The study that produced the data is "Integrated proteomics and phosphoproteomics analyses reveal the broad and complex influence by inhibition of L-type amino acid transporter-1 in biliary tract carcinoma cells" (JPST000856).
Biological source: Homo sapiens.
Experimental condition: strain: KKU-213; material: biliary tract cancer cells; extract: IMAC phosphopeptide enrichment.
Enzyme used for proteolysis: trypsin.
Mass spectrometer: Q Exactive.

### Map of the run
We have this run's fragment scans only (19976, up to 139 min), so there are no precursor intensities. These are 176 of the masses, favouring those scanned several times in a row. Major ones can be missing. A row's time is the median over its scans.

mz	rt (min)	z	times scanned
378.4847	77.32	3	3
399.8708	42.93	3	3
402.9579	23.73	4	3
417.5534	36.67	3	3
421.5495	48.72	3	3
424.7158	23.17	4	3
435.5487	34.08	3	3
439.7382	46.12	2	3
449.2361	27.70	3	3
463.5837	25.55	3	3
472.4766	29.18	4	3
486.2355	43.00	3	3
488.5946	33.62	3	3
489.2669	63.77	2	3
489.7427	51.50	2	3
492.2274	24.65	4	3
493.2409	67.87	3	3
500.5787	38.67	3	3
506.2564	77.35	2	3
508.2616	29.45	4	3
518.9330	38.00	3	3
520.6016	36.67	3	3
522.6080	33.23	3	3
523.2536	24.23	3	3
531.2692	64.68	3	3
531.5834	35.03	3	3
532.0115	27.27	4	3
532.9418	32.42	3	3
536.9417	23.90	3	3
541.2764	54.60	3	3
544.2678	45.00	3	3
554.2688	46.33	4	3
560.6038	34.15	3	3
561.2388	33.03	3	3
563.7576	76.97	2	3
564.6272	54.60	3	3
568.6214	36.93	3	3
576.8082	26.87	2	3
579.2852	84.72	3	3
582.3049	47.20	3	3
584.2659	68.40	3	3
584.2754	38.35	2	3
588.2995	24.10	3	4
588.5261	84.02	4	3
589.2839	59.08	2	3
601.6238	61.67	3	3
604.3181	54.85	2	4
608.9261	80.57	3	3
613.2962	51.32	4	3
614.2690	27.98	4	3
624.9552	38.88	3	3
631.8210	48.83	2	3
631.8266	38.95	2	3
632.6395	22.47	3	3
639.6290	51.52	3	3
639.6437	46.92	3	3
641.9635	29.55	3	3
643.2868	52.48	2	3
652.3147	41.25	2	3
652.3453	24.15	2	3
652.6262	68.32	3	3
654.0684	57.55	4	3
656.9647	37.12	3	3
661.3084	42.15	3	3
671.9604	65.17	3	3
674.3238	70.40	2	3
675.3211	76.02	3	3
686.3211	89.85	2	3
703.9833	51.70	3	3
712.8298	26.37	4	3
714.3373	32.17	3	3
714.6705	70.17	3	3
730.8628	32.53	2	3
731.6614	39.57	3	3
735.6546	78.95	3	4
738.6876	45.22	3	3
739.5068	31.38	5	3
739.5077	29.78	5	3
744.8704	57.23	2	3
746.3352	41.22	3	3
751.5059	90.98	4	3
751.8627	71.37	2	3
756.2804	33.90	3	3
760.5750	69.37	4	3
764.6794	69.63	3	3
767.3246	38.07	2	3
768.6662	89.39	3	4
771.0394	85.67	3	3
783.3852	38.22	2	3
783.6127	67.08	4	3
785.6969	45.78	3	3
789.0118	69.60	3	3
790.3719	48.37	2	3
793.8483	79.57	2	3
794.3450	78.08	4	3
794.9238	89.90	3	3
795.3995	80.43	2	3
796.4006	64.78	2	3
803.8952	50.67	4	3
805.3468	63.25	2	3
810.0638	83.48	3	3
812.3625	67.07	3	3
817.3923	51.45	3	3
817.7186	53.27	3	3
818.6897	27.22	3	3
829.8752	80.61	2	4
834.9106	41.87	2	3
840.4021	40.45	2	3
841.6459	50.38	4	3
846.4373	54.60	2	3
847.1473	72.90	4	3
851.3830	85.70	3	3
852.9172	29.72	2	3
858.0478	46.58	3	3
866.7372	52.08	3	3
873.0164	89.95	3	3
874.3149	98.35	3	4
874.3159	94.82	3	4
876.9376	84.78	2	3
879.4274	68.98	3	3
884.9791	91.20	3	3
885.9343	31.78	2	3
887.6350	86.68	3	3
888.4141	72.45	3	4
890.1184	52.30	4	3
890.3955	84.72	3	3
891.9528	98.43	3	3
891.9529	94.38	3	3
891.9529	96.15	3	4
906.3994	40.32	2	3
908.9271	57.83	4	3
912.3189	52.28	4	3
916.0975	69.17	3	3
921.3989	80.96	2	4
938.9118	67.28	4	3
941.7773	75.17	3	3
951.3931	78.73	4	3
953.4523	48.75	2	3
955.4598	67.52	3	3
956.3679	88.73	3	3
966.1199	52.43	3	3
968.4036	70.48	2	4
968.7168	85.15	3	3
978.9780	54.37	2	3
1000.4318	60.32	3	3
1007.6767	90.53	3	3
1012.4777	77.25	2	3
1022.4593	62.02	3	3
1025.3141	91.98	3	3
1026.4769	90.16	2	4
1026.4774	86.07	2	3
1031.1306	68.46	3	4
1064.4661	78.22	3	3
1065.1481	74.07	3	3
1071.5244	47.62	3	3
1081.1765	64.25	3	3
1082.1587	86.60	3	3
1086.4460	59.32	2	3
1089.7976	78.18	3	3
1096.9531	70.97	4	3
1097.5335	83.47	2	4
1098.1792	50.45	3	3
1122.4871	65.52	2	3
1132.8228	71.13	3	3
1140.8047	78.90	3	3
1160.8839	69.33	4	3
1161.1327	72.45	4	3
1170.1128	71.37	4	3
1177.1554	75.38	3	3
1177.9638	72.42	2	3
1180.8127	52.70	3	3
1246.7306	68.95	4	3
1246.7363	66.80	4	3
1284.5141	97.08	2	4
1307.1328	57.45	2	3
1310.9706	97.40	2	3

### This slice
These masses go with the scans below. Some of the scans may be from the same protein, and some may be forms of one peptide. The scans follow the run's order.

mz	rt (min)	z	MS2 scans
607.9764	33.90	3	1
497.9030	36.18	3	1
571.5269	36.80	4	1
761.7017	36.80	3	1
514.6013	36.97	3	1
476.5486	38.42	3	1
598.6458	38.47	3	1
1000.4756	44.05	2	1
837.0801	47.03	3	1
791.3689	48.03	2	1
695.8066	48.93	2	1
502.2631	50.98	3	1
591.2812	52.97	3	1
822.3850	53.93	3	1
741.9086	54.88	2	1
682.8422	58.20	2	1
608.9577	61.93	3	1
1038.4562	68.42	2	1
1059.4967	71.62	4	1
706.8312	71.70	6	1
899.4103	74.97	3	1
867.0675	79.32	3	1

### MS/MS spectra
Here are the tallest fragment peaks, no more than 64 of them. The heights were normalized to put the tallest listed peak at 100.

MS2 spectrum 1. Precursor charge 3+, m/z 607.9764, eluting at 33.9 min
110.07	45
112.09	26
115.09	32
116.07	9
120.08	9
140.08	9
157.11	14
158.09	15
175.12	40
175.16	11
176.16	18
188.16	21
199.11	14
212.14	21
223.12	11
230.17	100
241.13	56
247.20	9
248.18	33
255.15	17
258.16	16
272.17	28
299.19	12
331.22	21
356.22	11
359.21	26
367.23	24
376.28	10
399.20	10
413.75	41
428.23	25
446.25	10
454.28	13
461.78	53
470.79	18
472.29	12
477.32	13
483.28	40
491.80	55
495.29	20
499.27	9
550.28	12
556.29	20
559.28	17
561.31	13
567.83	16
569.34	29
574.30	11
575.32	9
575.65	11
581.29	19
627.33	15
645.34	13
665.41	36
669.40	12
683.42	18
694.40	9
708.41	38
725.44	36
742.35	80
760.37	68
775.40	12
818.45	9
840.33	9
Possible peptides:
  [+229.1629]-ES[+79.9663]AGADTRPTVRPR, probability 0.70
  [+229.1629]-ESAGADT[+79.9663]RPTVRPR, probability 0.30
From: NADH dehydrogenase [ubiquinone] iron-sulfur protein 3, mitochondrial (NDUFS3, O75489)
Assignments under the best match: [(230.17, "intact tag"), (742.35, "b6-H3PO4"), (491.80, "y8(2+)"), (483.28, "y8-NH3(2+)"), (175.12, "y1"), (708.41, "y6-NH3"), (725.44, "y6"), (272.17, "y2"), (112.09, "Imm-R-NH3"), (359.21, "b1"), (428.23, "b2-H3PO4"), (331.22, "a1"), (556.29, "b4-H3PO4"), (255.15, "y2-NH3"), (158.09, "y1-NH3"), (627.33, "b5-H3PO4"), (157.11, "y1-H2O"), (454.28, "int. RPTV"), (575.65, "p-H3PO4(3+) 13C"), (840.33, "b6"), (575.32, "p-H3PO4(3+)"), (499.27, "b3-H3PO4")]

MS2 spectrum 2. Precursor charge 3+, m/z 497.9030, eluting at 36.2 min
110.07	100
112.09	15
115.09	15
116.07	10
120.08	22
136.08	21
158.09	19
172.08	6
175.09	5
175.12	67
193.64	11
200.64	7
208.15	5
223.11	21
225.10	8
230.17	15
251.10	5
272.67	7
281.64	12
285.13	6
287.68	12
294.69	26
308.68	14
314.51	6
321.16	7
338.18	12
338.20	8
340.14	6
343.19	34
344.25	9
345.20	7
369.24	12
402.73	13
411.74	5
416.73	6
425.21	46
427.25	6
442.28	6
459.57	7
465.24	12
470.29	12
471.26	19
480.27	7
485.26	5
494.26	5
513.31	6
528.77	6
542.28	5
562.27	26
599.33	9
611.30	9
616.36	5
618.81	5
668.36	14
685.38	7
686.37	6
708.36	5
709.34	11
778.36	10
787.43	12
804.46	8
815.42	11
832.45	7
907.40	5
Possible peptides:
  [+229.1629]-RTES[+79.9663]FHSYR, probability 0.99
From: BTB/POZ domain-containing protein KCTD3 (KCTD3, Q9Y597)
Assignments: [(110.07, "Imm-H"), (175.12, "y1"), (425.21, "y3"), (343.19, "b4-H3PO4(2+)"), (562.27, "y4"), (120.08, "Imm-F"), (136.08, "Imm-Y"), (223.11, "int. SY-CO"), (158.09, "y1-NH3"), (112.09, "Imm-R-NH3"), (308.68, "b3(2+)"), (465.24, "p-H3PO4(3+)"), (470.29, "b2-NH3"), (338.18, "y2"), (281.64, "y4(2+)"), (709.34, "y5"), (193.64, "b1(2+)"), (778.36, "y6-H3PO4"), (599.33, "b3-NH3"), (225.10, "int. HS"), (832.45, "b5-H3PO4"), (321.16, "y2-NH3"), (685.38, "b4-H3PO4"), (285.13, "int. FH"), (528.77, "b7-H3PO4(2+)"), (416.73, "b5-H3PO4(2+)"), (616.36, "b3"), (485.26, "b6-H3PO4(2+)"), (251.10, "int. SY"), (907.40, "y7-H3PO4")]

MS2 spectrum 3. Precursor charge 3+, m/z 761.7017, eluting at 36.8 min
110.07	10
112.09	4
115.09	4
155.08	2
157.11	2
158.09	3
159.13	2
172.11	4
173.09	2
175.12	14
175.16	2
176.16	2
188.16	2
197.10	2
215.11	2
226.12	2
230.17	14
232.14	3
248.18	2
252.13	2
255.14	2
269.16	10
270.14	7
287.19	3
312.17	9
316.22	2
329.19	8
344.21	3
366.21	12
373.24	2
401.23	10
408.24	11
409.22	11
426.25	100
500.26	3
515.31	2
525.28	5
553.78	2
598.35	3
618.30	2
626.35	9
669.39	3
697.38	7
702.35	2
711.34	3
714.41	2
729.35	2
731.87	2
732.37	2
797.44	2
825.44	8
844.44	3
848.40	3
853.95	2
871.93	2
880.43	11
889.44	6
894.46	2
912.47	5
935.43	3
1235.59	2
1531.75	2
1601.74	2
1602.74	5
Possible peptides:
  [+229.1629]-GGGPQAQSHGEARLS[+79.9663]DPPGR, probability 0.99
From: 7SK snRNA methylphosphate capping enzyme (MEPCE, Q7L2J0)
Assignments: [(426.25, "y4"), (175.12, "y1"), (230.17, "intact tag"), (409.22, "y4-NH3"), (880.43, "b16-H3PO4(2+)"), (408.24, "y4-H2O"), (110.07, "Imm-H"), (401.23, "b3"), (312.17, "y3-NH3"), (626.35, "b5"), (329.19, "y3"), (825.44, "b7"), (697.38, "b6"), (912.47, "b8"), (112.09, "Imm-R-NH3"), (598.35, "a5"), (344.21, "b2"), (669.39, "a6"), (287.19, "b1"), (158.09, "y1-NH3"), (232.14, "y2"), (618.30, "b11(2+)"), (252.13, "int. PPG"), (157.11, "y1-H2O"), (732.37, "b13(2+) 13C"), (155.08, "int. GP"), (731.87, "b13(2+)"), (797.44, "a7"), (373.24, "a3"), (894.46, "b8-H2O"), (1235.59, "b11"), (215.11, "y2-NH3"), (226.12, "int. PQ"), (553.78, "b10(2+)"), (316.22, "a2")]

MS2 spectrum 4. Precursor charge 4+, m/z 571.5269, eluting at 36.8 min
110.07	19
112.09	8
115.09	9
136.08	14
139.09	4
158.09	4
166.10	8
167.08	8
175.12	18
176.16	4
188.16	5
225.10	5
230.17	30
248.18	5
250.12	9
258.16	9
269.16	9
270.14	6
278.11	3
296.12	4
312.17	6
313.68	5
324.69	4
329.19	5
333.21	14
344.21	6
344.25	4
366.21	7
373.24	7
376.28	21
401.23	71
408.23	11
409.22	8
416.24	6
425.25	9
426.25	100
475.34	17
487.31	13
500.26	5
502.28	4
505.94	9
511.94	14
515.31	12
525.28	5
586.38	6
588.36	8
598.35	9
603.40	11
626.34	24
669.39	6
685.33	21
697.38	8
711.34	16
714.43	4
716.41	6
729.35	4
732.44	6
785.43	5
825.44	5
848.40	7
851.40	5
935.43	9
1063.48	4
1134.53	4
Same neutral mass as scan 3, in a different charge state and at about the same time. The peaks in common include that scan's b2, b3, b5, b6, b7, y1, y3 and y4.
Possible peptides:
  [+229.1629]-GGGPQAQSHGEARLS[+79.9663]DPPGR, probability 0.60
  [+229.1629]-GGGPQAQS[+79.9663]HGEARLSDPPGR, probability 0.30
From: 7SK snRNA methylphosphate capping enzyme (MEPCE, Q7L2J0)
Assignments under the best match: [(426.25, "y4"), (401.23, "b3"), (230.17, "intact tag"), (626.34, "b5"), (110.07, "Imm-H"), (175.12, "y1"), (408.23, "y4-H2O"), (598.35, "a5"), (112.09, "Imm-R-NH3"), (697.38, "b6"), (409.22, "y4-NH3"), (373.24, "a3"), (344.21, "b2"), (312.17, "y3-NH3"), (669.39, "a6"), (329.19, "y3"), (225.10, "int. SH"), (825.44, "b7"), (158.09, "y1-NH3")]

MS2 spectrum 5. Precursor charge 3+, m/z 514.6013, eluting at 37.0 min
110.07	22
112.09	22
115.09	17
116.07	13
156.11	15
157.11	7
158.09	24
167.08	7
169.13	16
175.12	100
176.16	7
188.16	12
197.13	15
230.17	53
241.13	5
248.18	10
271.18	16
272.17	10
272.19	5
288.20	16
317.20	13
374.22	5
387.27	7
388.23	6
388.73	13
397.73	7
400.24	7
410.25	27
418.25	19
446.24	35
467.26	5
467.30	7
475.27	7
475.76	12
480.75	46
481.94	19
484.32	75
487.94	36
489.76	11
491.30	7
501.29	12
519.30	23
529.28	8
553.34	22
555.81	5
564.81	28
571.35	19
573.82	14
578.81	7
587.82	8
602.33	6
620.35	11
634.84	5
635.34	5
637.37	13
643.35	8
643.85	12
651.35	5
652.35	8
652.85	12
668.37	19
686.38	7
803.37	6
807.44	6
Possible peptides:
  [+229.1629]-STTTRDS[+79.9663]PVLR, probability 0.99
From: Microtubule cross-linking factor 2 (MTCL2, O94964)
Assignments: [(175.12, "y1"), (484.32, "y4"), (230.17, "intact tag"), (480.75, "b7-H3PO4(2+)"), (446.24, "b6(2+)"), (158.09, "y1-NH3"), (519.30, "b3"), (112.09, "Imm-R-NH3"), (553.34, "y5-H3PO4"), (668.37, "y6-H3PO4"), (418.25, "b2"), (481.94, "p-H3PO4(3+)"), (288.20, "y2"), (169.13, "int. PV-CO"), (271.18, "y2-NH3"), (197.13, "int. PV"), (317.20, "b1"), (388.73, "b5(2+)"), (501.29, "b3-H2O"), (620.35, "b4"), (529.28, "b8-H3PO4(2+)"), (578.81, "b9-H3PO4(2+)"), (387.27, "y3"), (491.30, "a3"), (467.30, "y4-NH3"), (157.11, "y1-H2O"), (400.24, "b2-H2O"), (602.33, "b4-H2O")]

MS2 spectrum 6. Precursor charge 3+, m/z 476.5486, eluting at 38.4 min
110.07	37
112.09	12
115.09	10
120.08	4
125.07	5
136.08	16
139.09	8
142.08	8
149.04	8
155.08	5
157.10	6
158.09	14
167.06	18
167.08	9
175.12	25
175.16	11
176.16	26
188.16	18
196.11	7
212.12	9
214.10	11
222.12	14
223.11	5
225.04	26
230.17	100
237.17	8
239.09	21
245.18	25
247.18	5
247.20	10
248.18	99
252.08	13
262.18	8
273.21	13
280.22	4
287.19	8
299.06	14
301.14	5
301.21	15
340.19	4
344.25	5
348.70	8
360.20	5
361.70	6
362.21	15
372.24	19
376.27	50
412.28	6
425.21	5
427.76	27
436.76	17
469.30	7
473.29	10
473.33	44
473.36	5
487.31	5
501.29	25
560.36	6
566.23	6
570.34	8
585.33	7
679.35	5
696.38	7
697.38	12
Possible peptides: unidentified

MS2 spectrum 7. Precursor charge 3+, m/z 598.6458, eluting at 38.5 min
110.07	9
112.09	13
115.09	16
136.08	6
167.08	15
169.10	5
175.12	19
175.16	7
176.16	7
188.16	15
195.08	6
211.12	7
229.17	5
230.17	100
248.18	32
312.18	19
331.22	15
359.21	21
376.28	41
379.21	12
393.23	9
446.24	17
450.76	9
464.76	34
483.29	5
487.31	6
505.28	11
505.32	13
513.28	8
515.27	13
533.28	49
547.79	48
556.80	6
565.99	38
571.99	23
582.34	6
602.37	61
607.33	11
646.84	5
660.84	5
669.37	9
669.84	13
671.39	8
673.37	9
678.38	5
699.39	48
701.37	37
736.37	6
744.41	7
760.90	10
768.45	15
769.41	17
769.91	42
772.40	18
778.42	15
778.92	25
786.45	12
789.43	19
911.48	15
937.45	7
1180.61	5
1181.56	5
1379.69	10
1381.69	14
Possible peptides:
  [+229.1629]-ESSPAARPS[+79.9663]PEK[+229.1629], probability 0.99
From: Centrosomal protein of 170 kDa protein B (CEP170B, Q9Y4F5)
Assignments: [(230.17, "intact tag"), (602.37, "y3"), (533.28, "b3"), (547.79, "b9-H3PO4(2+)"), (376.28, "y1"), (565.99, "p-H3PO4(3+)"), (701.37, "b5"), (464.76, "b7(2+)"), (359.21, "b1"), (772.40, "b6"), (446.24, "b2"), (331.22, "a1"), (911.48, "b7-NH3"), (768.45, "y5-H3PO4"), (505.32, "y2"), (112.09, "Imm-R-NH3"), (515.27, "b3-H2O"), (505.28, "a3"), (669.37, "y11-H3PO4(2+)"), (673.37, "a5"), (671.39, "y4-H3PO4"), (513.28, "b8(2+)"), (744.41, "a6"), (582.34, "y9-H3PO4(2+)"), (487.31, "y2-H2O"), (169.10, "int. PA"), (660.84, "b11-H3PO4(2+)")]

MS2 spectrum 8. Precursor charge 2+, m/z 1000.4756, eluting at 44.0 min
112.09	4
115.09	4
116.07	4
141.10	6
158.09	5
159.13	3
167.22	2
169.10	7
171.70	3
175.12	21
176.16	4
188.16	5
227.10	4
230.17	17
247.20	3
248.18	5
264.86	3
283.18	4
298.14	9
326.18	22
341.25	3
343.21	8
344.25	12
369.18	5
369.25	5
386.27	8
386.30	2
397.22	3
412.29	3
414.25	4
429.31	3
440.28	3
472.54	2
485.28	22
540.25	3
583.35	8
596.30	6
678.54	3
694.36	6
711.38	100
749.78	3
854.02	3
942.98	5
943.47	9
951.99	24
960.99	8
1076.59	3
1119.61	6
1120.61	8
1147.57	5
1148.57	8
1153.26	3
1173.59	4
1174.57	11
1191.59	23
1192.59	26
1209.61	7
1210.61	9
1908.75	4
Possible peptides:
  [+229.1629]-RAGS[+79.9663]FTGTSDPEAAPAR, probability 0.60
  [+229.1629]-RAGSFTGTS[+79.9663]DPEAAPAR, probability 0.20
  [+229.1629]-RAGSFT[+79.9663]GTSDPEAAPAR, probability 0.10
  [+229.1629]-RAGSFTGT[+79.9663]SDPEAAPAR, probability 0.10
From: Centrosomal protein of 170 kDa protein B (CEP170B, Q9Y4F5)
Assignments under the best match: [(711.38, "y7"), (1192.59, "b10-H3PO4 13C"), (1191.59, "b10-H3PO4"), (326.18, "y3-NH3"), (485.28, "y5"), (175.12, "y1"), (230.17, "intact tag"), (298.14, "int. PEA"), (386.27, "b1"), (583.35, "b4-H3PO4"), (343.21, "y3"), (169.10, "int. AP"), (694.36, "y7-NH3"), (141.10, "int. AP-CO"), (369.18, "int. PEAA"), (158.09, "y1-NH3"), (112.09, "Imm-R-NH3"), (414.25, "y4"), (227.10, "int. PE"), (397.22, "y4-NH3"), (440.28, "b2-NH3"), (429.31, "a2")]

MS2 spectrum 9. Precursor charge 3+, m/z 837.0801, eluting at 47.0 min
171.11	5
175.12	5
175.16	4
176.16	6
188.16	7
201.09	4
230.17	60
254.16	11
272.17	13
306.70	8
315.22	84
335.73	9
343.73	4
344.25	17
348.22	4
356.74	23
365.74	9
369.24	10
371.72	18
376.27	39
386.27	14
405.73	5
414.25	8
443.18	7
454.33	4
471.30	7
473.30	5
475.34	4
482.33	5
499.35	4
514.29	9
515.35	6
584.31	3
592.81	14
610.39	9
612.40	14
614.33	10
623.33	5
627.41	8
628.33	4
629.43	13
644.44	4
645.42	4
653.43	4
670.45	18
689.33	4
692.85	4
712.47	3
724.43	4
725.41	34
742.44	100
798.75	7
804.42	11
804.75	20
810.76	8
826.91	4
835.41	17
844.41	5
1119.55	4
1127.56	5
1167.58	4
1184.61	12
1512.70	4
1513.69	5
Possible peptides:
  [+229.1629]-RIQDPTEDAEAEDT[+79.9663]PRK[+229.1629], probability 0.99
From: Histone-lysine N-methyltransferase NSD2 (NSD2, O96028)
Assignments: [(742.44, "b4"), (315.22, "y3(2+)"), (230.17, "intact tag"), (376.27, "y1"), (725.41, "b4-NH3"), (356.74, "y4-H3PO4(2+)"), (804.75, "p-H3PO4(3+) 13C"), (371.72, "b4(2+)"), (835.41, "y13-H3PO4(2+)"), (592.81, "b8(2+)"), (612.40, "y3-NH3"), (386.27, "b1"), (629.43, "y3"), (1184.61, "b8"), (804.42, "p-H3PO4(3+)"), (254.16, "int. PR"), (614.33, "y9-H3PO4(2+)"), (514.29, "y7-H3PO4(2+)"), (610.39, "b3-NH3"), (627.41, "b3"), (414.25, "y5-H3PO4(2+)"), (306.70, "y3-NH3(2+)"), (443.18, "int. DPTE"), (515.35, "y2-NH3"), (482.33, "b2-NH3"), (692.85, "b10(2+)"), (628.33, "b9(2+)"), (1167.58, "b8-NH3"), (499.35, "b2"), (201.09, "int. AE"), (724.43, "b4-H2O"), (712.47, "y4-H3PO4")]

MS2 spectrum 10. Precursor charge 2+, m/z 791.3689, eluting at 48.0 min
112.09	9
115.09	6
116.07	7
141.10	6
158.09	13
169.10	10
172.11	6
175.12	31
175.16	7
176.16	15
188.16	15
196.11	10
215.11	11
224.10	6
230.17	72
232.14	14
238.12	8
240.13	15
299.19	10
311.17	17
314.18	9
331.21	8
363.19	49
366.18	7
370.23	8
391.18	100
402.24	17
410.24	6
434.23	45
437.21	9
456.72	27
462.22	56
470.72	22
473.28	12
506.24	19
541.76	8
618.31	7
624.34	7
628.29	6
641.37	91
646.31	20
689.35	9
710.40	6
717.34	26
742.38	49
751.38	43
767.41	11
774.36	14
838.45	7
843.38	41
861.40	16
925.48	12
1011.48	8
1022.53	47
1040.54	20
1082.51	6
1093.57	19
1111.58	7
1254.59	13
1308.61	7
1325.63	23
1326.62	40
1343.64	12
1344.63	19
Possible peptides:
  [+229.1629]-C[+57.0215]APSAGS[+79.9663]PAAAVGR as its M+1 isotope, probability 0.99
From: 7SK snRNA methylphosphate capping enzyme (MEPCE, Q7L2J0)
Assignments: [(641.37, "y7"), (230.17, "intact tag"), (1022.53, "y12-H3PO4"), (175.12, "y1"), (1093.57, "y13-H3PO4"), (311.17, "int. PAAA"), (402.24, "y4"), (240.13, "int. PAA"), (232.14, "y2"), (158.09, "y1-NH3"), (473.28, "y5"), (925.48, "y11-H3PO4"), (215.11, "y2-NH3"), (767.41, "y9-H3PO4"), (314.18, "y3-NH3"), (112.09, "Imm-R-NH3"), (331.21, "y3"), (838.45, "y10-H3PO4"), (624.34, "y7-NH3"), (410.24, "int. PAAAV"), (710.40, "y8-H3PO4")]

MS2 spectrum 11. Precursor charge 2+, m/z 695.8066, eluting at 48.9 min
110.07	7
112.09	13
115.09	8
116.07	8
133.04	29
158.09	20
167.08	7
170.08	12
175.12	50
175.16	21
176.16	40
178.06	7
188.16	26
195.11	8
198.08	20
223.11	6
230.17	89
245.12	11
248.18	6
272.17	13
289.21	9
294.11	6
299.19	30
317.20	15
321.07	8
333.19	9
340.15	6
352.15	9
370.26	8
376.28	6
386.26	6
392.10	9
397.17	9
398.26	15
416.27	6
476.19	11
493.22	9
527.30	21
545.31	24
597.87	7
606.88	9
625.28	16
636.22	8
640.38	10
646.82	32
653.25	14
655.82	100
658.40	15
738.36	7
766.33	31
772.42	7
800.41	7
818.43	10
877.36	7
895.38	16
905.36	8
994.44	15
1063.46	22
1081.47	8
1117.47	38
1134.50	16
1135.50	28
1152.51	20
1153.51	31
Possible peptides:
  [+229.1629]-S[+79.9663]VELC[+57.0215]C[+57.0215]ASR, probability 0.99
From: Centrosomal protein of 170 kDa protein B (CEP170B, Q9Y4F5)
Assignments: [(230.17, "intact tag"), (175.12, "y1"), (646.82, "p-H3PO4(2+)"), (766.33, "y6"), (133.04, "Imm-C(cam)"), (527.30, "b3-H3PO4"), (158.09, "y1-NH3"), (625.28, "b3"), (895.38, "y7"), (994.44, "y8"), (398.26, "b2-H3PO4"), (653.25, "y5"), (112.09, "Imm-R-NH3"), (476.19, "y4-NH3"), (245.12, "y2-NH3"), (640.38, "b4-H3PO4"), (493.22, "y4"), (397.17, "b1"), (333.19, "y3"), (392.10, "int. C[+57.0215]C[+57.0215]A"), (636.22, "y5-NH3"), (800.41, "b5-H3PO4"), (738.36, "b4"), (877.36, "y7-H2O")]

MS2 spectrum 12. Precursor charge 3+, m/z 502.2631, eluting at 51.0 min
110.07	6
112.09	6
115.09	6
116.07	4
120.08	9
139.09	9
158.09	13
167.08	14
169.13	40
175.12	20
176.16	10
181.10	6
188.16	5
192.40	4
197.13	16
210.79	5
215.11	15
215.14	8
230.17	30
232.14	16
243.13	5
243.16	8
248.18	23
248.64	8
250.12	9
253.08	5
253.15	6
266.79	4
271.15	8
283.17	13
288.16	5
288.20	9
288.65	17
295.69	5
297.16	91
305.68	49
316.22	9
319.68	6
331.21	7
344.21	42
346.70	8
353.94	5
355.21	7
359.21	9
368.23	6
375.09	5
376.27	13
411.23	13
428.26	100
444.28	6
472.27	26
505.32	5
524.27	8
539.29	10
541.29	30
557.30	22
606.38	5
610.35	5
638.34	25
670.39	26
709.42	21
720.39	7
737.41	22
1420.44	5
Possible peptides:
  [+229.1629]-NQS[+79.9663]PVLEPVGR, probability 0.99
From: Ribosomal protein S6 kinase alpha-3 (RPS6KA3, P51812)
Assignments: [(428.26, "y4"), (344.21, "b1"), (169.13, "int. PV-CO"), (230.17, "intact tag"), (541.29, "b3-H3PO4"), (472.27, "b2"), (670.39, "y6"), (638.34, "b4-H3PO4"), (737.41, "b5-H3PO4"), (557.30, "y5"), (175.12, "y1"), (197.13, "int. PV"), (232.14, "y2"), (215.11, "y2-NH3"), (411.23, "y4-NH3"), (158.09, "y1-NH3"), (539.29, "y5-H2O"), (316.22, "a1"), (215.14, "int. LE-CO"), (331.21, "y3"), (444.28, "a2"), (112.09, "Imm-R-NH3"), (243.13, "int. LE")]

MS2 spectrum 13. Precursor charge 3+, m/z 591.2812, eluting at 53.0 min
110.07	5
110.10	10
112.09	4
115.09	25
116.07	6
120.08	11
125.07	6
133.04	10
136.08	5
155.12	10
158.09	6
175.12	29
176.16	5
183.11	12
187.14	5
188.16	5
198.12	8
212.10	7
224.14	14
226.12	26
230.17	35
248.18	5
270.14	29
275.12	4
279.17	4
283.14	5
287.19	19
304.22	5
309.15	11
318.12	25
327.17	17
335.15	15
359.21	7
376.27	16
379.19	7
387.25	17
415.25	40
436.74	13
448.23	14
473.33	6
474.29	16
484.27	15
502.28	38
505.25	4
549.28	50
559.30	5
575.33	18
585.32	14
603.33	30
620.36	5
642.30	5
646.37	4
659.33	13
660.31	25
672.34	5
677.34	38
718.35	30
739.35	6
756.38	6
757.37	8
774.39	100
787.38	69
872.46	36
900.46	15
Possible peptides:
  [+229.1629]-GQSTDS[+79.9663]LPQTIC[+57.0215]R, probability 0.99
From: FERM domain-containing protein 6 (FRMD6, Q96NE9)
Assignments: [(774.39, "y6"), (787.38, "b6-H3PO4"), (549.28, "y4"), (415.25, "b2"), (677.34, "y5"), (502.28, "b3"), (230.17, "intact tag"), (603.33, "b4"), (718.35, "b5"), (175.12, "y1"), (226.12, "int. PQ"), (318.12, "y2-NH3"), (660.31, "y5-NH3"), (287.19, "b1"), (575.33, "a4"), (327.17, "int. PQT"), (387.25, "a2"), (474.29, "a3"), (484.27, "b3-H2O"), (335.15, "y2"), (900.46, "b7-H3PO4"), (448.23, "y3"), (585.32, "b4-H2O"), (659.33, "y5-H2O"), (309.15, "int. PQT-H2O"), (133.04, "Imm-C(cam)"), (757.37, "y6-NH3"), (198.12, "int. PQ-CO"), (379.19, "y6-NH3(2+)"), (158.09, "y1-NH3"), (756.38, "y6-H2O"), (112.09, "Imm-R-NH3")]

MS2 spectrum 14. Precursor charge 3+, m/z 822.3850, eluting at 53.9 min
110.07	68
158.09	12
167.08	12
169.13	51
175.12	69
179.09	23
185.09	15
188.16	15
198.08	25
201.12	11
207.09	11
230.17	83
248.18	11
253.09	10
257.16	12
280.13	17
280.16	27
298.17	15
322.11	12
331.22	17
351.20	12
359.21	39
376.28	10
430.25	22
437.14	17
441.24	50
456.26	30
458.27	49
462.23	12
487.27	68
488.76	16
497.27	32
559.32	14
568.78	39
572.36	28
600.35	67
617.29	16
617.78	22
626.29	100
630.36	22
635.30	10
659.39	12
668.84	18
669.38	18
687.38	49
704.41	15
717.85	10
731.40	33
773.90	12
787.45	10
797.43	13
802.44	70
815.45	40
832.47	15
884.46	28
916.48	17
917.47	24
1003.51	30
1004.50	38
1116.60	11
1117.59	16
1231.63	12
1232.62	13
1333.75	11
Possible peptides:
  [+229.1629]-EAGLSQS[+79.9663]HDDLSNATATPSVR, probability 0.99
From: Phospholipid transfer protein C2CD2L (C2CD2L, O14523)
Assignments: [(626.29, "b10-H3PO4(2+)"), (230.17, "intact tag"), (802.44, "y8"), (175.12, "y1"), (110.07, "Imm-H"), (487.27, "b3"), (600.35, "b4"), (441.24, "y4-NH3"), (687.38, "b5"), (458.27, "y4"), (815.45, "b6"), (359.21, "b1"), (568.78, "b9-H3PO4(2+)"), (731.40, "y7"), (1003.51, "y10"), (572.36, "a4"), (884.46, "b7-H3PO4"), (280.16, "y5(2+)"), (630.36, "y6"), (430.25, "b2"), (669.38, "b5-H2O"), (331.22, "a1"), (916.48, "y9"), (185.09, "int. PS"), (559.32, "y5"), (1232.62, "y12 13C"), (797.43, "b6-H2O"), (167.08, "int. PS-H2O"), (659.39, "a5"), (158.09, "y1-NH3"), (1231.63, "y12"), (257.16, "y2-NH3"), (201.12, "int. LS"), (1116.60, "y11"), (253.09, "int. HD"), (787.45, "a6")]

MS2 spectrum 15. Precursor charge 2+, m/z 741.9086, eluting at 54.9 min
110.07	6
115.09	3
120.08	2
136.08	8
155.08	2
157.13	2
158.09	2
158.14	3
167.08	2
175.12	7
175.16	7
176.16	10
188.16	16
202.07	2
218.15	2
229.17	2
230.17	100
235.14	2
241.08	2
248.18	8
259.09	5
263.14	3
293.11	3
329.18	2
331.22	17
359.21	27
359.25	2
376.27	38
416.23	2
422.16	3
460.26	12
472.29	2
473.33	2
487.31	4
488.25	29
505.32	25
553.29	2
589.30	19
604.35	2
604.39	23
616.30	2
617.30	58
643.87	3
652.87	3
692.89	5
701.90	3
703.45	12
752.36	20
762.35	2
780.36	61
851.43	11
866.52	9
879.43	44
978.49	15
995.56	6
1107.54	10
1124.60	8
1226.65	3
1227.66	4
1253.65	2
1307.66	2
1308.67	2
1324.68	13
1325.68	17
Possible peptides:
  [+229.1629]-EEEYVVEK[+229.1629], probability 0.99
From: Chromobox protein homolog 5 (CBX5, P45973) (or a close relative)
Assignments: [(230.17, "intact tag"), (780.36, "b4"), (617.30, "b3"), (879.43, "b5"), (376.27, "y1"), (488.25, "b2"), (359.21, "b1"), (505.32, "y2"), (604.39, "y3"), (752.36, "a4"), (589.30, "a3"), (331.22, "a1"), (978.49, "b6"), (460.26, "a2"), (703.45, "y4"), (851.43, "a5"), (1107.54, "b7"), (866.52, "y5"), (136.08, "Imm-Y"), (1124.60, "y7"), (995.56, "y6"), (259.09, "int. EE"), (487.31, "y2-H2O"), (422.16, "int. EEY"), (293.11, "int. EY"), (263.14, "int. YV"), (235.14, "int. YV-CO"), (359.25, "y1-NH3"), (762.35, "b4-H2O"), (241.08, "int. EE-H2O")]

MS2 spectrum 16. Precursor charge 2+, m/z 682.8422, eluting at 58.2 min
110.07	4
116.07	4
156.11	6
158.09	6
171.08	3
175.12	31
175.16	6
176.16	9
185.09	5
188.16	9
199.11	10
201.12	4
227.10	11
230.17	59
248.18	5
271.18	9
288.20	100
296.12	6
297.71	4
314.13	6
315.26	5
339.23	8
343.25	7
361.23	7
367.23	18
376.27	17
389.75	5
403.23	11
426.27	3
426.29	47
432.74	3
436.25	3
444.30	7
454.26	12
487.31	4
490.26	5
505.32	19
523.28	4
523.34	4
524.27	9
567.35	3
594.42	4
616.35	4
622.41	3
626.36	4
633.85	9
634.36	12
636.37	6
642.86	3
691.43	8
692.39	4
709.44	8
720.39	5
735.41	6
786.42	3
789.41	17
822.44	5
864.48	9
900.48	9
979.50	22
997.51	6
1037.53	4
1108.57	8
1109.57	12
Possible peptides:
  [+229.1629]-HSLS[+79.9663]LDDIR, probability 0.98
From: FERM domain-containing protein 6 (FRMD6, Q96NE9)
Assignments: [(288.20, "y2"), (230.17, "intact tag"), (175.12, "y1"), (979.50, "b7-H3PO4"), (367.23, "b1"), (634.36, "p-H3PO4(2+) 13C"), (454.26, "b2"), (403.23, "y3"), (900.48, "y8-H3PO4"), (271.18, "y2-NH3"), (633.85, "p-H3PO4(2+)"), (864.48, "b6-H3PO4"), (339.23, "a1"), (158.09, "y1-NH3"), (636.37, "b4-H3PO4"), (490.26, "b7-H3PO4(2+)"), (201.12, "int. SL"), (110.07, "Imm-H"), (567.35, "b3"), (426.27, "a2"), (436.25, "b2-H2O"), (432.74, "b6-H3PO4(2+)")]

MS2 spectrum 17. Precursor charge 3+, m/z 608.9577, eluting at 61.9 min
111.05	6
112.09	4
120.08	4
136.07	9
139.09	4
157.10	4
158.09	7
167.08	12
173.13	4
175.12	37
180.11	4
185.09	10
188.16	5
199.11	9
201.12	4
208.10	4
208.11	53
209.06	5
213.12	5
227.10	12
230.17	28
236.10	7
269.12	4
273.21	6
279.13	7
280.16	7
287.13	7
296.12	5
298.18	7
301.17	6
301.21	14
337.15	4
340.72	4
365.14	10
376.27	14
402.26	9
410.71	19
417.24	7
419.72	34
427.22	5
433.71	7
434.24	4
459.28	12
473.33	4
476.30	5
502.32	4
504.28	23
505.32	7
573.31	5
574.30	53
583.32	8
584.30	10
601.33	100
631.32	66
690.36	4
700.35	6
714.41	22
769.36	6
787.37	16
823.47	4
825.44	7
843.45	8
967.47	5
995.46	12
Possible peptides:
  [+229.1629]-ATGDGSS[+79.9663]PELPSLER, probability 0.80
  [+229.1629]-ATGDGS[+79.9663]SPELPSLER, probability 0.15
From: Zinc finger protein 106 (ZNF106, Q9H2Y7)
Assignments under the best match: [(601.33, "y5"), (631.32, "b5"), (574.30, "b4"), (175.12, "y1"), (230.17, "intact tag"), (504.28, "y4"), (714.41, "y6"), (787.37, "b7-H3PO4"), (301.21, "b1"), (167.08, "int. PS-H2O"), (459.28, "b3"), (227.10, "int. PE"), (185.09, "int. PS"), (584.30, "y5-NH3"), (199.11, "int. PE-CO"), (402.26, "b2"), (843.45, "y7"), (583.32, "y5-H2O"), (287.13, "y2-NH3"), (280.16, "int. LPS-H2O"), (417.24, "y3"), (158.09, "y1-NH3"), (825.44, "y7-H2O"), (298.18, "int. LPS"), (700.35, "b6-H2O"), (301.17, "y5(2+)"), (273.21, "a1"), (427.22, "int. ELPS"), (173.13, "int. SL-CO"), (201.12, "int. SL"), (112.09, "Imm-R-NH3"), (157.10, "int. PS-CO")]

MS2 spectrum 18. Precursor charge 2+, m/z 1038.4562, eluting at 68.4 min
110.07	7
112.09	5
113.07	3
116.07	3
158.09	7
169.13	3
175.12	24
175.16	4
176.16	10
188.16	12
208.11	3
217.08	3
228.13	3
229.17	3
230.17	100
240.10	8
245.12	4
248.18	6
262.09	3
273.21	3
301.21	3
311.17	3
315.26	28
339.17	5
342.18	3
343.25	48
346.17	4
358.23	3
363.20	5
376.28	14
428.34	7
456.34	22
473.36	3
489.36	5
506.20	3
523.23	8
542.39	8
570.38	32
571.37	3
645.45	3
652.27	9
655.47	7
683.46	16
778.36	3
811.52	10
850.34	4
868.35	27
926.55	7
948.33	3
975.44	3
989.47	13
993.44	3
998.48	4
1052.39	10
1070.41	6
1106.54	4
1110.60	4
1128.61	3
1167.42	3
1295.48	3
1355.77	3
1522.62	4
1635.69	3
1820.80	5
Possible peptides:
  [+229.1629]-LLNLQDS[+79.9663]DSEEC[+57.0215]TSR, probability 0.55
  [+229.1629]-LLNLQDSDS[+79.9663]EEC[+57.0215]TSR, probability 0.35
From: Enhancer of polycomb homolog 2 (EPC2, Q52LR7)
Assignments under the best match: [(230.17, "intact tag"), (343.25, "b1"), (570.38, "b3"), (315.26, "a1"), (868.35, "y7"), (175.12, "y1"), (456.34, "b2"), (683.46, "b4"), (989.47, "p-H3PO4(2+)"), (1052.39, "y9-H3PO4"), (811.52, "b5"), (652.27, "y5"), (523.23, "y4"), (542.39, "a3"), (655.47, "a4"), (158.09, "y1-NH3"), (926.55, "b6"), (428.34, "a2"), (112.09, "Imm-R-NH3"), (363.20, "y3"), (346.17, "y3-NH3"), (850.34, "y7-H2O"), (1522.62, "y13-H3PO4"), (245.12, "y2-NH3"), (1110.60, "b8-H3PO4"), (1167.42, "y10-H3PO4"), (1635.69, "y14-H3PO4"), (506.20, "y4-NH3"), (1295.48, "y11-H3PO4"), (217.08, "int. SE"), (262.09, "int. C[+57.0215]T"), (228.13, "int. LN")]

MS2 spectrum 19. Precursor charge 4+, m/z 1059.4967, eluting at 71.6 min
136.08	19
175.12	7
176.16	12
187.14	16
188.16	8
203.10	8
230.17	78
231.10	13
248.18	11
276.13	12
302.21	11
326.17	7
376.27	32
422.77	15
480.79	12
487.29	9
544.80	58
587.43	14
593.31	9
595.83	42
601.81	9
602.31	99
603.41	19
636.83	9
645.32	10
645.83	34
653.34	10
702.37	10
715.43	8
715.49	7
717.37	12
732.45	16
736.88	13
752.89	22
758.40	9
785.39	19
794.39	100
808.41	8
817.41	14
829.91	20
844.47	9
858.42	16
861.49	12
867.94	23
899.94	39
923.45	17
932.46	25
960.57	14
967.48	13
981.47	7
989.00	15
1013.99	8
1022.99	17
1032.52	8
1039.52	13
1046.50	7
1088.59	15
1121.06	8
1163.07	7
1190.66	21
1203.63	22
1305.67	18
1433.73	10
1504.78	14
Possible peptides:
  [+229.1629]-K[+229.1629]QEEDDSLS[+79.9663]DAGT[+79.9663]YTIETEAQDTEVEEARK[+229.1629], probability 0.75
  [+229.1629]-K[+229.1629]QEEDDSLS[+79.9663]DAGTY[+79.9663]TIETEAQDTEVEEARK[+229.1629], probability 0.05
From: Centrosomal protein of 170 kDa protein B (CEP170B, Q9Y4F5), if the peptide is right
Assignments under the best match: [(794.39, "b10-H3PO4(2+)"), (602.31, "b6(2+)"), (230.17, "intact tag"), (544.80, "b5(2+)"), (595.83, "y8(2+)"), (645.83, "b7(2+)"), (376.27, "y1"), (932.46, "y14(2+)"), (867.94, "y13(2+)"), (752.89, "y11(2+)"), (1203.63, "b6"), (1190.66, "y8"), (829.91, "b11-H3PO4(2+)"), (603.41, "y3"), (136.08, "Imm-Y"), (1305.67, "y9"), (923.45, "y14-H2O(2+)"), (732.45, "y4"), (858.42, "b12-H3PO4(2+)"), (1088.59, "b5"), (422.77, "b3(2+)"), (989.00, "y15(2+)"), (587.43, "b1"), (1504.78, "y11"), (960.57, "y6"), (817.41, "y12(2+)"), (231.10, "int. ET"), (1039.52, "y16(2+)"), (736.88, "b9-H3PO4(2+)"), (717.37, "y10(2+)"), (861.49, "y5"), (480.79, "y6(2+)"), (302.21, "y3(2+)"), (702.37, "b8(2+)"), (653.34, "y9(2+)"), (1433.73, "y10"), (487.29, "b4(2+)"), (844.47, "y5-NH3"), (636.83, "b7-H2O(2+)"), (593.31, "b6-H2O(2+)"), (808.41, "y12-H2O(2+)"), (1121.06, "y17(2+)"), (203.10, "int. ET-CO"), (715.43, "y4-NH3"), (715.49, "b2")]

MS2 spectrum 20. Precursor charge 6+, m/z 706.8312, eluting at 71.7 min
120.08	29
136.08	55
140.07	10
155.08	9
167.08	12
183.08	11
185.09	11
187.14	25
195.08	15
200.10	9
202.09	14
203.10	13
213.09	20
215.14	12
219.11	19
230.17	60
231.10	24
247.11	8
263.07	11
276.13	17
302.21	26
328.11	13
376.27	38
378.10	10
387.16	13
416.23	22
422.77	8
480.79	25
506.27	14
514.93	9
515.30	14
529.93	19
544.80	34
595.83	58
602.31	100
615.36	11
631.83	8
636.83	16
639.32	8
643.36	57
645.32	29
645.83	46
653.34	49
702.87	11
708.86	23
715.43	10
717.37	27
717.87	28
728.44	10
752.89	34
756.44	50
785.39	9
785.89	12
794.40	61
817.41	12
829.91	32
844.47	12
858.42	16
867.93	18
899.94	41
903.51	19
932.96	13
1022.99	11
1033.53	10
Possible peptides:
  [+229.1629]-K[+229.1629]QEEDDSLS[+79.9663]DAGTYT[+79.9663]IETEAQDTEVEEARK[+229.1629] as its M+1 isotope, probability 0.25
  [+229.1629]-K[+229.1629]QEEDDS[+79.9663]LSDAGTYT[+79.9663]IETEAQDTEVEEARK[+229.1629] as its M+1 isotope, probability 0.20
  [+229.1629]-K[+229.1629]QEEDDSLS[+79.9663]DAGTY[+79.9663]TIETEAQDTEVEEARK[+229.1629] as its M+1 isotope, probability 0.15
  [+229.1629]-K[+229.1629]QEEDDS[+79.9663]LSDAGTY[+79.9663]TIETEAQDTEVEEARK[+229.1629] as its M+1 isotope, probability 0.10
From: Centrosomal protein of 170 kDa protein B (CEP170B, Q9Y4F5), if the peptide is right
Assignments under the best match: [(602.31, "b6(2+)"), (794.40, "b10-H3PO4(2+)"), (230.17, "intact tag"), (595.83, "y8(2+)"), (136.08, "Imm-Y"), (653.34, "y9(2+)"), (645.83, "b7(2+)"), (376.27, "y1"), (752.89, "y11(2+)"), (544.80, "b5(2+)"), (829.91, "b11-H3PO4(2+)"), (717.87, "y10(2+) 13C"), (717.37, "y10(2+)"), (302.21, "y3(2+)"), (480.79, "y6(2+)"), (231.10, "int. ET"), (708.86, "y10-NH3(2+)"), (213.09, "int. ET-H2O"), (867.93, "y13(2+)"), (858.42, "b12-H3PO4(2+)"), (636.83, "b7-H2O(2+)"), (203.10, "int. ET-CO"), (817.41, "y12(2+)"), (844.47, "y5-NH3"), (715.43, "y4-NH3"), (200.10, "int. AQ"), (422.77, "b3(2+)")]

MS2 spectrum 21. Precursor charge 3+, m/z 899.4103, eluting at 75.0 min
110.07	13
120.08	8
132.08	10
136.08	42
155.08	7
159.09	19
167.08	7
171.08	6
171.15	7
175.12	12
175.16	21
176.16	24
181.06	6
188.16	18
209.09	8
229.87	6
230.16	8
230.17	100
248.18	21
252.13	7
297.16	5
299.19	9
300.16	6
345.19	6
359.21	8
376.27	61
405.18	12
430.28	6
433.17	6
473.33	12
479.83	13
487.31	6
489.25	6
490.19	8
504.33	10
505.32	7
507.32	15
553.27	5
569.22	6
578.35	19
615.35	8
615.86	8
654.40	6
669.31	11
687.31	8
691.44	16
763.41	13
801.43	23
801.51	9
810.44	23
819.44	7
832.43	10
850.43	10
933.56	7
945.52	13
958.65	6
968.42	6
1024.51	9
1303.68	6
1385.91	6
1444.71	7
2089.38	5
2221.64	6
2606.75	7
Possible peptides: no confident match

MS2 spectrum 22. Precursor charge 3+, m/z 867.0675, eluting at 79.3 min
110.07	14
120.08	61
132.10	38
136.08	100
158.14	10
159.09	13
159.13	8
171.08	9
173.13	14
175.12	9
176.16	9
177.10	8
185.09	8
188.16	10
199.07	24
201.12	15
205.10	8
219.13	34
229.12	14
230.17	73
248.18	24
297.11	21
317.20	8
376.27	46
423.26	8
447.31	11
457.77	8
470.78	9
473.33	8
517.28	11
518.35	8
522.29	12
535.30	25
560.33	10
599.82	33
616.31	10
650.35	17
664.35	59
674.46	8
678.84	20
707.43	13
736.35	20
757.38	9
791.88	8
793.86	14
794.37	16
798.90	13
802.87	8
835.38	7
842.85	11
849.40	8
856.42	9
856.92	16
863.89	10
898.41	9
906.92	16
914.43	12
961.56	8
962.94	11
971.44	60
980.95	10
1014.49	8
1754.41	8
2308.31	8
Possible peptides:
  [+229.1629]-SK[+229.1629]HEEEEWT[+79.9663]DDDLVESL, probability 0.99
From: Cyclin-H (CCNH, P51946)
Assignments: [(230.17, "intact tag"), (971.44, "b12-H3PO4(2+)"), (664.35, "b7(2+)"), (132.10, "y1"), (219.13, "y2"), (599.82, "b6(2+)"), (535.30, "b5(2+)"), (856.92, "b10-H3PO4(2+) 13C"), (201.12, "y2-H2O"), (110.07, "Imm-H"), (159.09, "Imm-W"), (798.90, "b9-H3PO4(2+)"), (560.33, "y5"), (856.42, "b10-H3PO4(2+)"), (470.78, "b4(2+)"), (757.38, "b8(2+)"), (674.46, "b2"), (317.20, "b1")]

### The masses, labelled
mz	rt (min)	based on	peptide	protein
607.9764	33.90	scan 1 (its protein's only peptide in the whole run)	[+229.1629]-ES[+79.9663]AGADTRPTVRPR (site uncertain)	NDUFS3 (rests on one peptide)
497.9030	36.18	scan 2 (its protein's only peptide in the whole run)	[+229.1629]-RTES[+79.9663]FHSYR	KCTD3 (rests on one peptide)
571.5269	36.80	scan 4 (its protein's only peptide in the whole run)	[+229.1629]-GGGPQAQSHGEARLS[+79.9663]DPPGR (site uncertain)	MEPCE (rests on one peptide)
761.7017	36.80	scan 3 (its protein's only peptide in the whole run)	[+229.1629]-GGGPQAQSHGEARLS[+79.9663]DPPGR	MEPCE (rests on one peptide)
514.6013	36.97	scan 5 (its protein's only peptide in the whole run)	[+229.1629]-STTTRDS[+79.9663]PVLR	MTCL2 (rests on one peptide)
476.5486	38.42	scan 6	unassigned	-
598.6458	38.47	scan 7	[+229.1629]-ESSPAARPS[+79.9663]PEK[+229.1629]	CEP170B
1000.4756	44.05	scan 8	[+229.1629]-RAGS[+79.9663]FTGTSDPEAAPAR (site uncertain)	CEP170B
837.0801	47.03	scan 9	[+229.1629]-RIQDPTEDAEAEDT[+79.9663]PRK[+229.1629]	NSD2
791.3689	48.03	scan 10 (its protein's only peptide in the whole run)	[+229.1629]-C[+57.0215]APSAGS[+79.9663]PAAAVGR as its M+1 isotope	MEPCE (rests on one peptide)
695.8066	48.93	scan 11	[+229.1629]-S[+79.9663]VELC[+57.0215]C[+57.0215]ASR	CEP170B
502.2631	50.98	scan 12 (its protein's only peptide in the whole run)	[+229.1629]-NQS[+79.9663]PVLEPVGR	RPS6KA3 (rests on one peptide)
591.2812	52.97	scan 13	[+229.1629]-GQSTDS[+79.9663]LPQTIC[+57.0215]R	FRMD6
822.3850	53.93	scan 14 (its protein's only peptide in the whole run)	[+229.1629]-EAGLSQS[+79.9663]HDDLSNATATPSVR	C2CD2L (rests on one peptide)
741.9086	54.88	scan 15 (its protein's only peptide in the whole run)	[+229.1629]-EEEYVVEK[+229.1629]	CBX5 (or a close relative) (rests on one peptide)
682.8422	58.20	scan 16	[+229.1629]-HSLS[+79.9663]LDDIR	FRMD6
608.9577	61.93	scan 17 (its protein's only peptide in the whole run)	[+229.1629]-ATGDGSS[+79.9663]PELPSLER (site uncertain)	ZNF106 (rests on one peptide)
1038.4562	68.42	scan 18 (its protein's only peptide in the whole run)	[+229.1629]-LLNLQDS[+79.9663]DSEEC[+57.0215]TSR (site uncertain)	EPC2 (rests on one peptide)
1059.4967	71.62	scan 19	[+229.1629]-K[+229.1629]QEEDDSLS[+79.9663]DAGT[+79.9663]YTIETEAQDTEVEEARK[+229.1629] (uncertain)	CEP170B, if the peptide is right
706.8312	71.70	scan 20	[+229.1629]-K[+229.1629]QEEDDSLS[+79.9663]DAGTYT[+79.9663]IETEAQDTEVEEARK[+229.1629] as its M+1 isotope (only a guess)	CEP170B, if the peptide is right
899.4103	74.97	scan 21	unassigned	-
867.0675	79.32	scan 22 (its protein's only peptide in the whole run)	[+229.1629]-SK[+229.1629]HEEEEWT[+79.9663]DDDLVESL	CCNH (rests on one peptide)

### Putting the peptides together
- Scans 3, 4 and 10: 2 peptides of 7SK snRNA methylphosphate capping enzyme (MEPCE, Q7L2J0). These scans cover residues 54-67 and 87-106 of its 689 residues.
- Scans 7, 8 and 11: 3 peptides of Centrosomal protein of 170 kDa protein B (CEP170B, Q9Y4F5). These scans cover residues 510-521, 1176-1192 and 1199-1207 of its 1589 residues. Scans 19 and 20 may belong here too.
- Scans 13 and 16: 2 peptides of FERM domain-containing protein 6 (FRMD6, Q96NE9). These scans cover residues 520-532 and 541-549 of its 622 residues.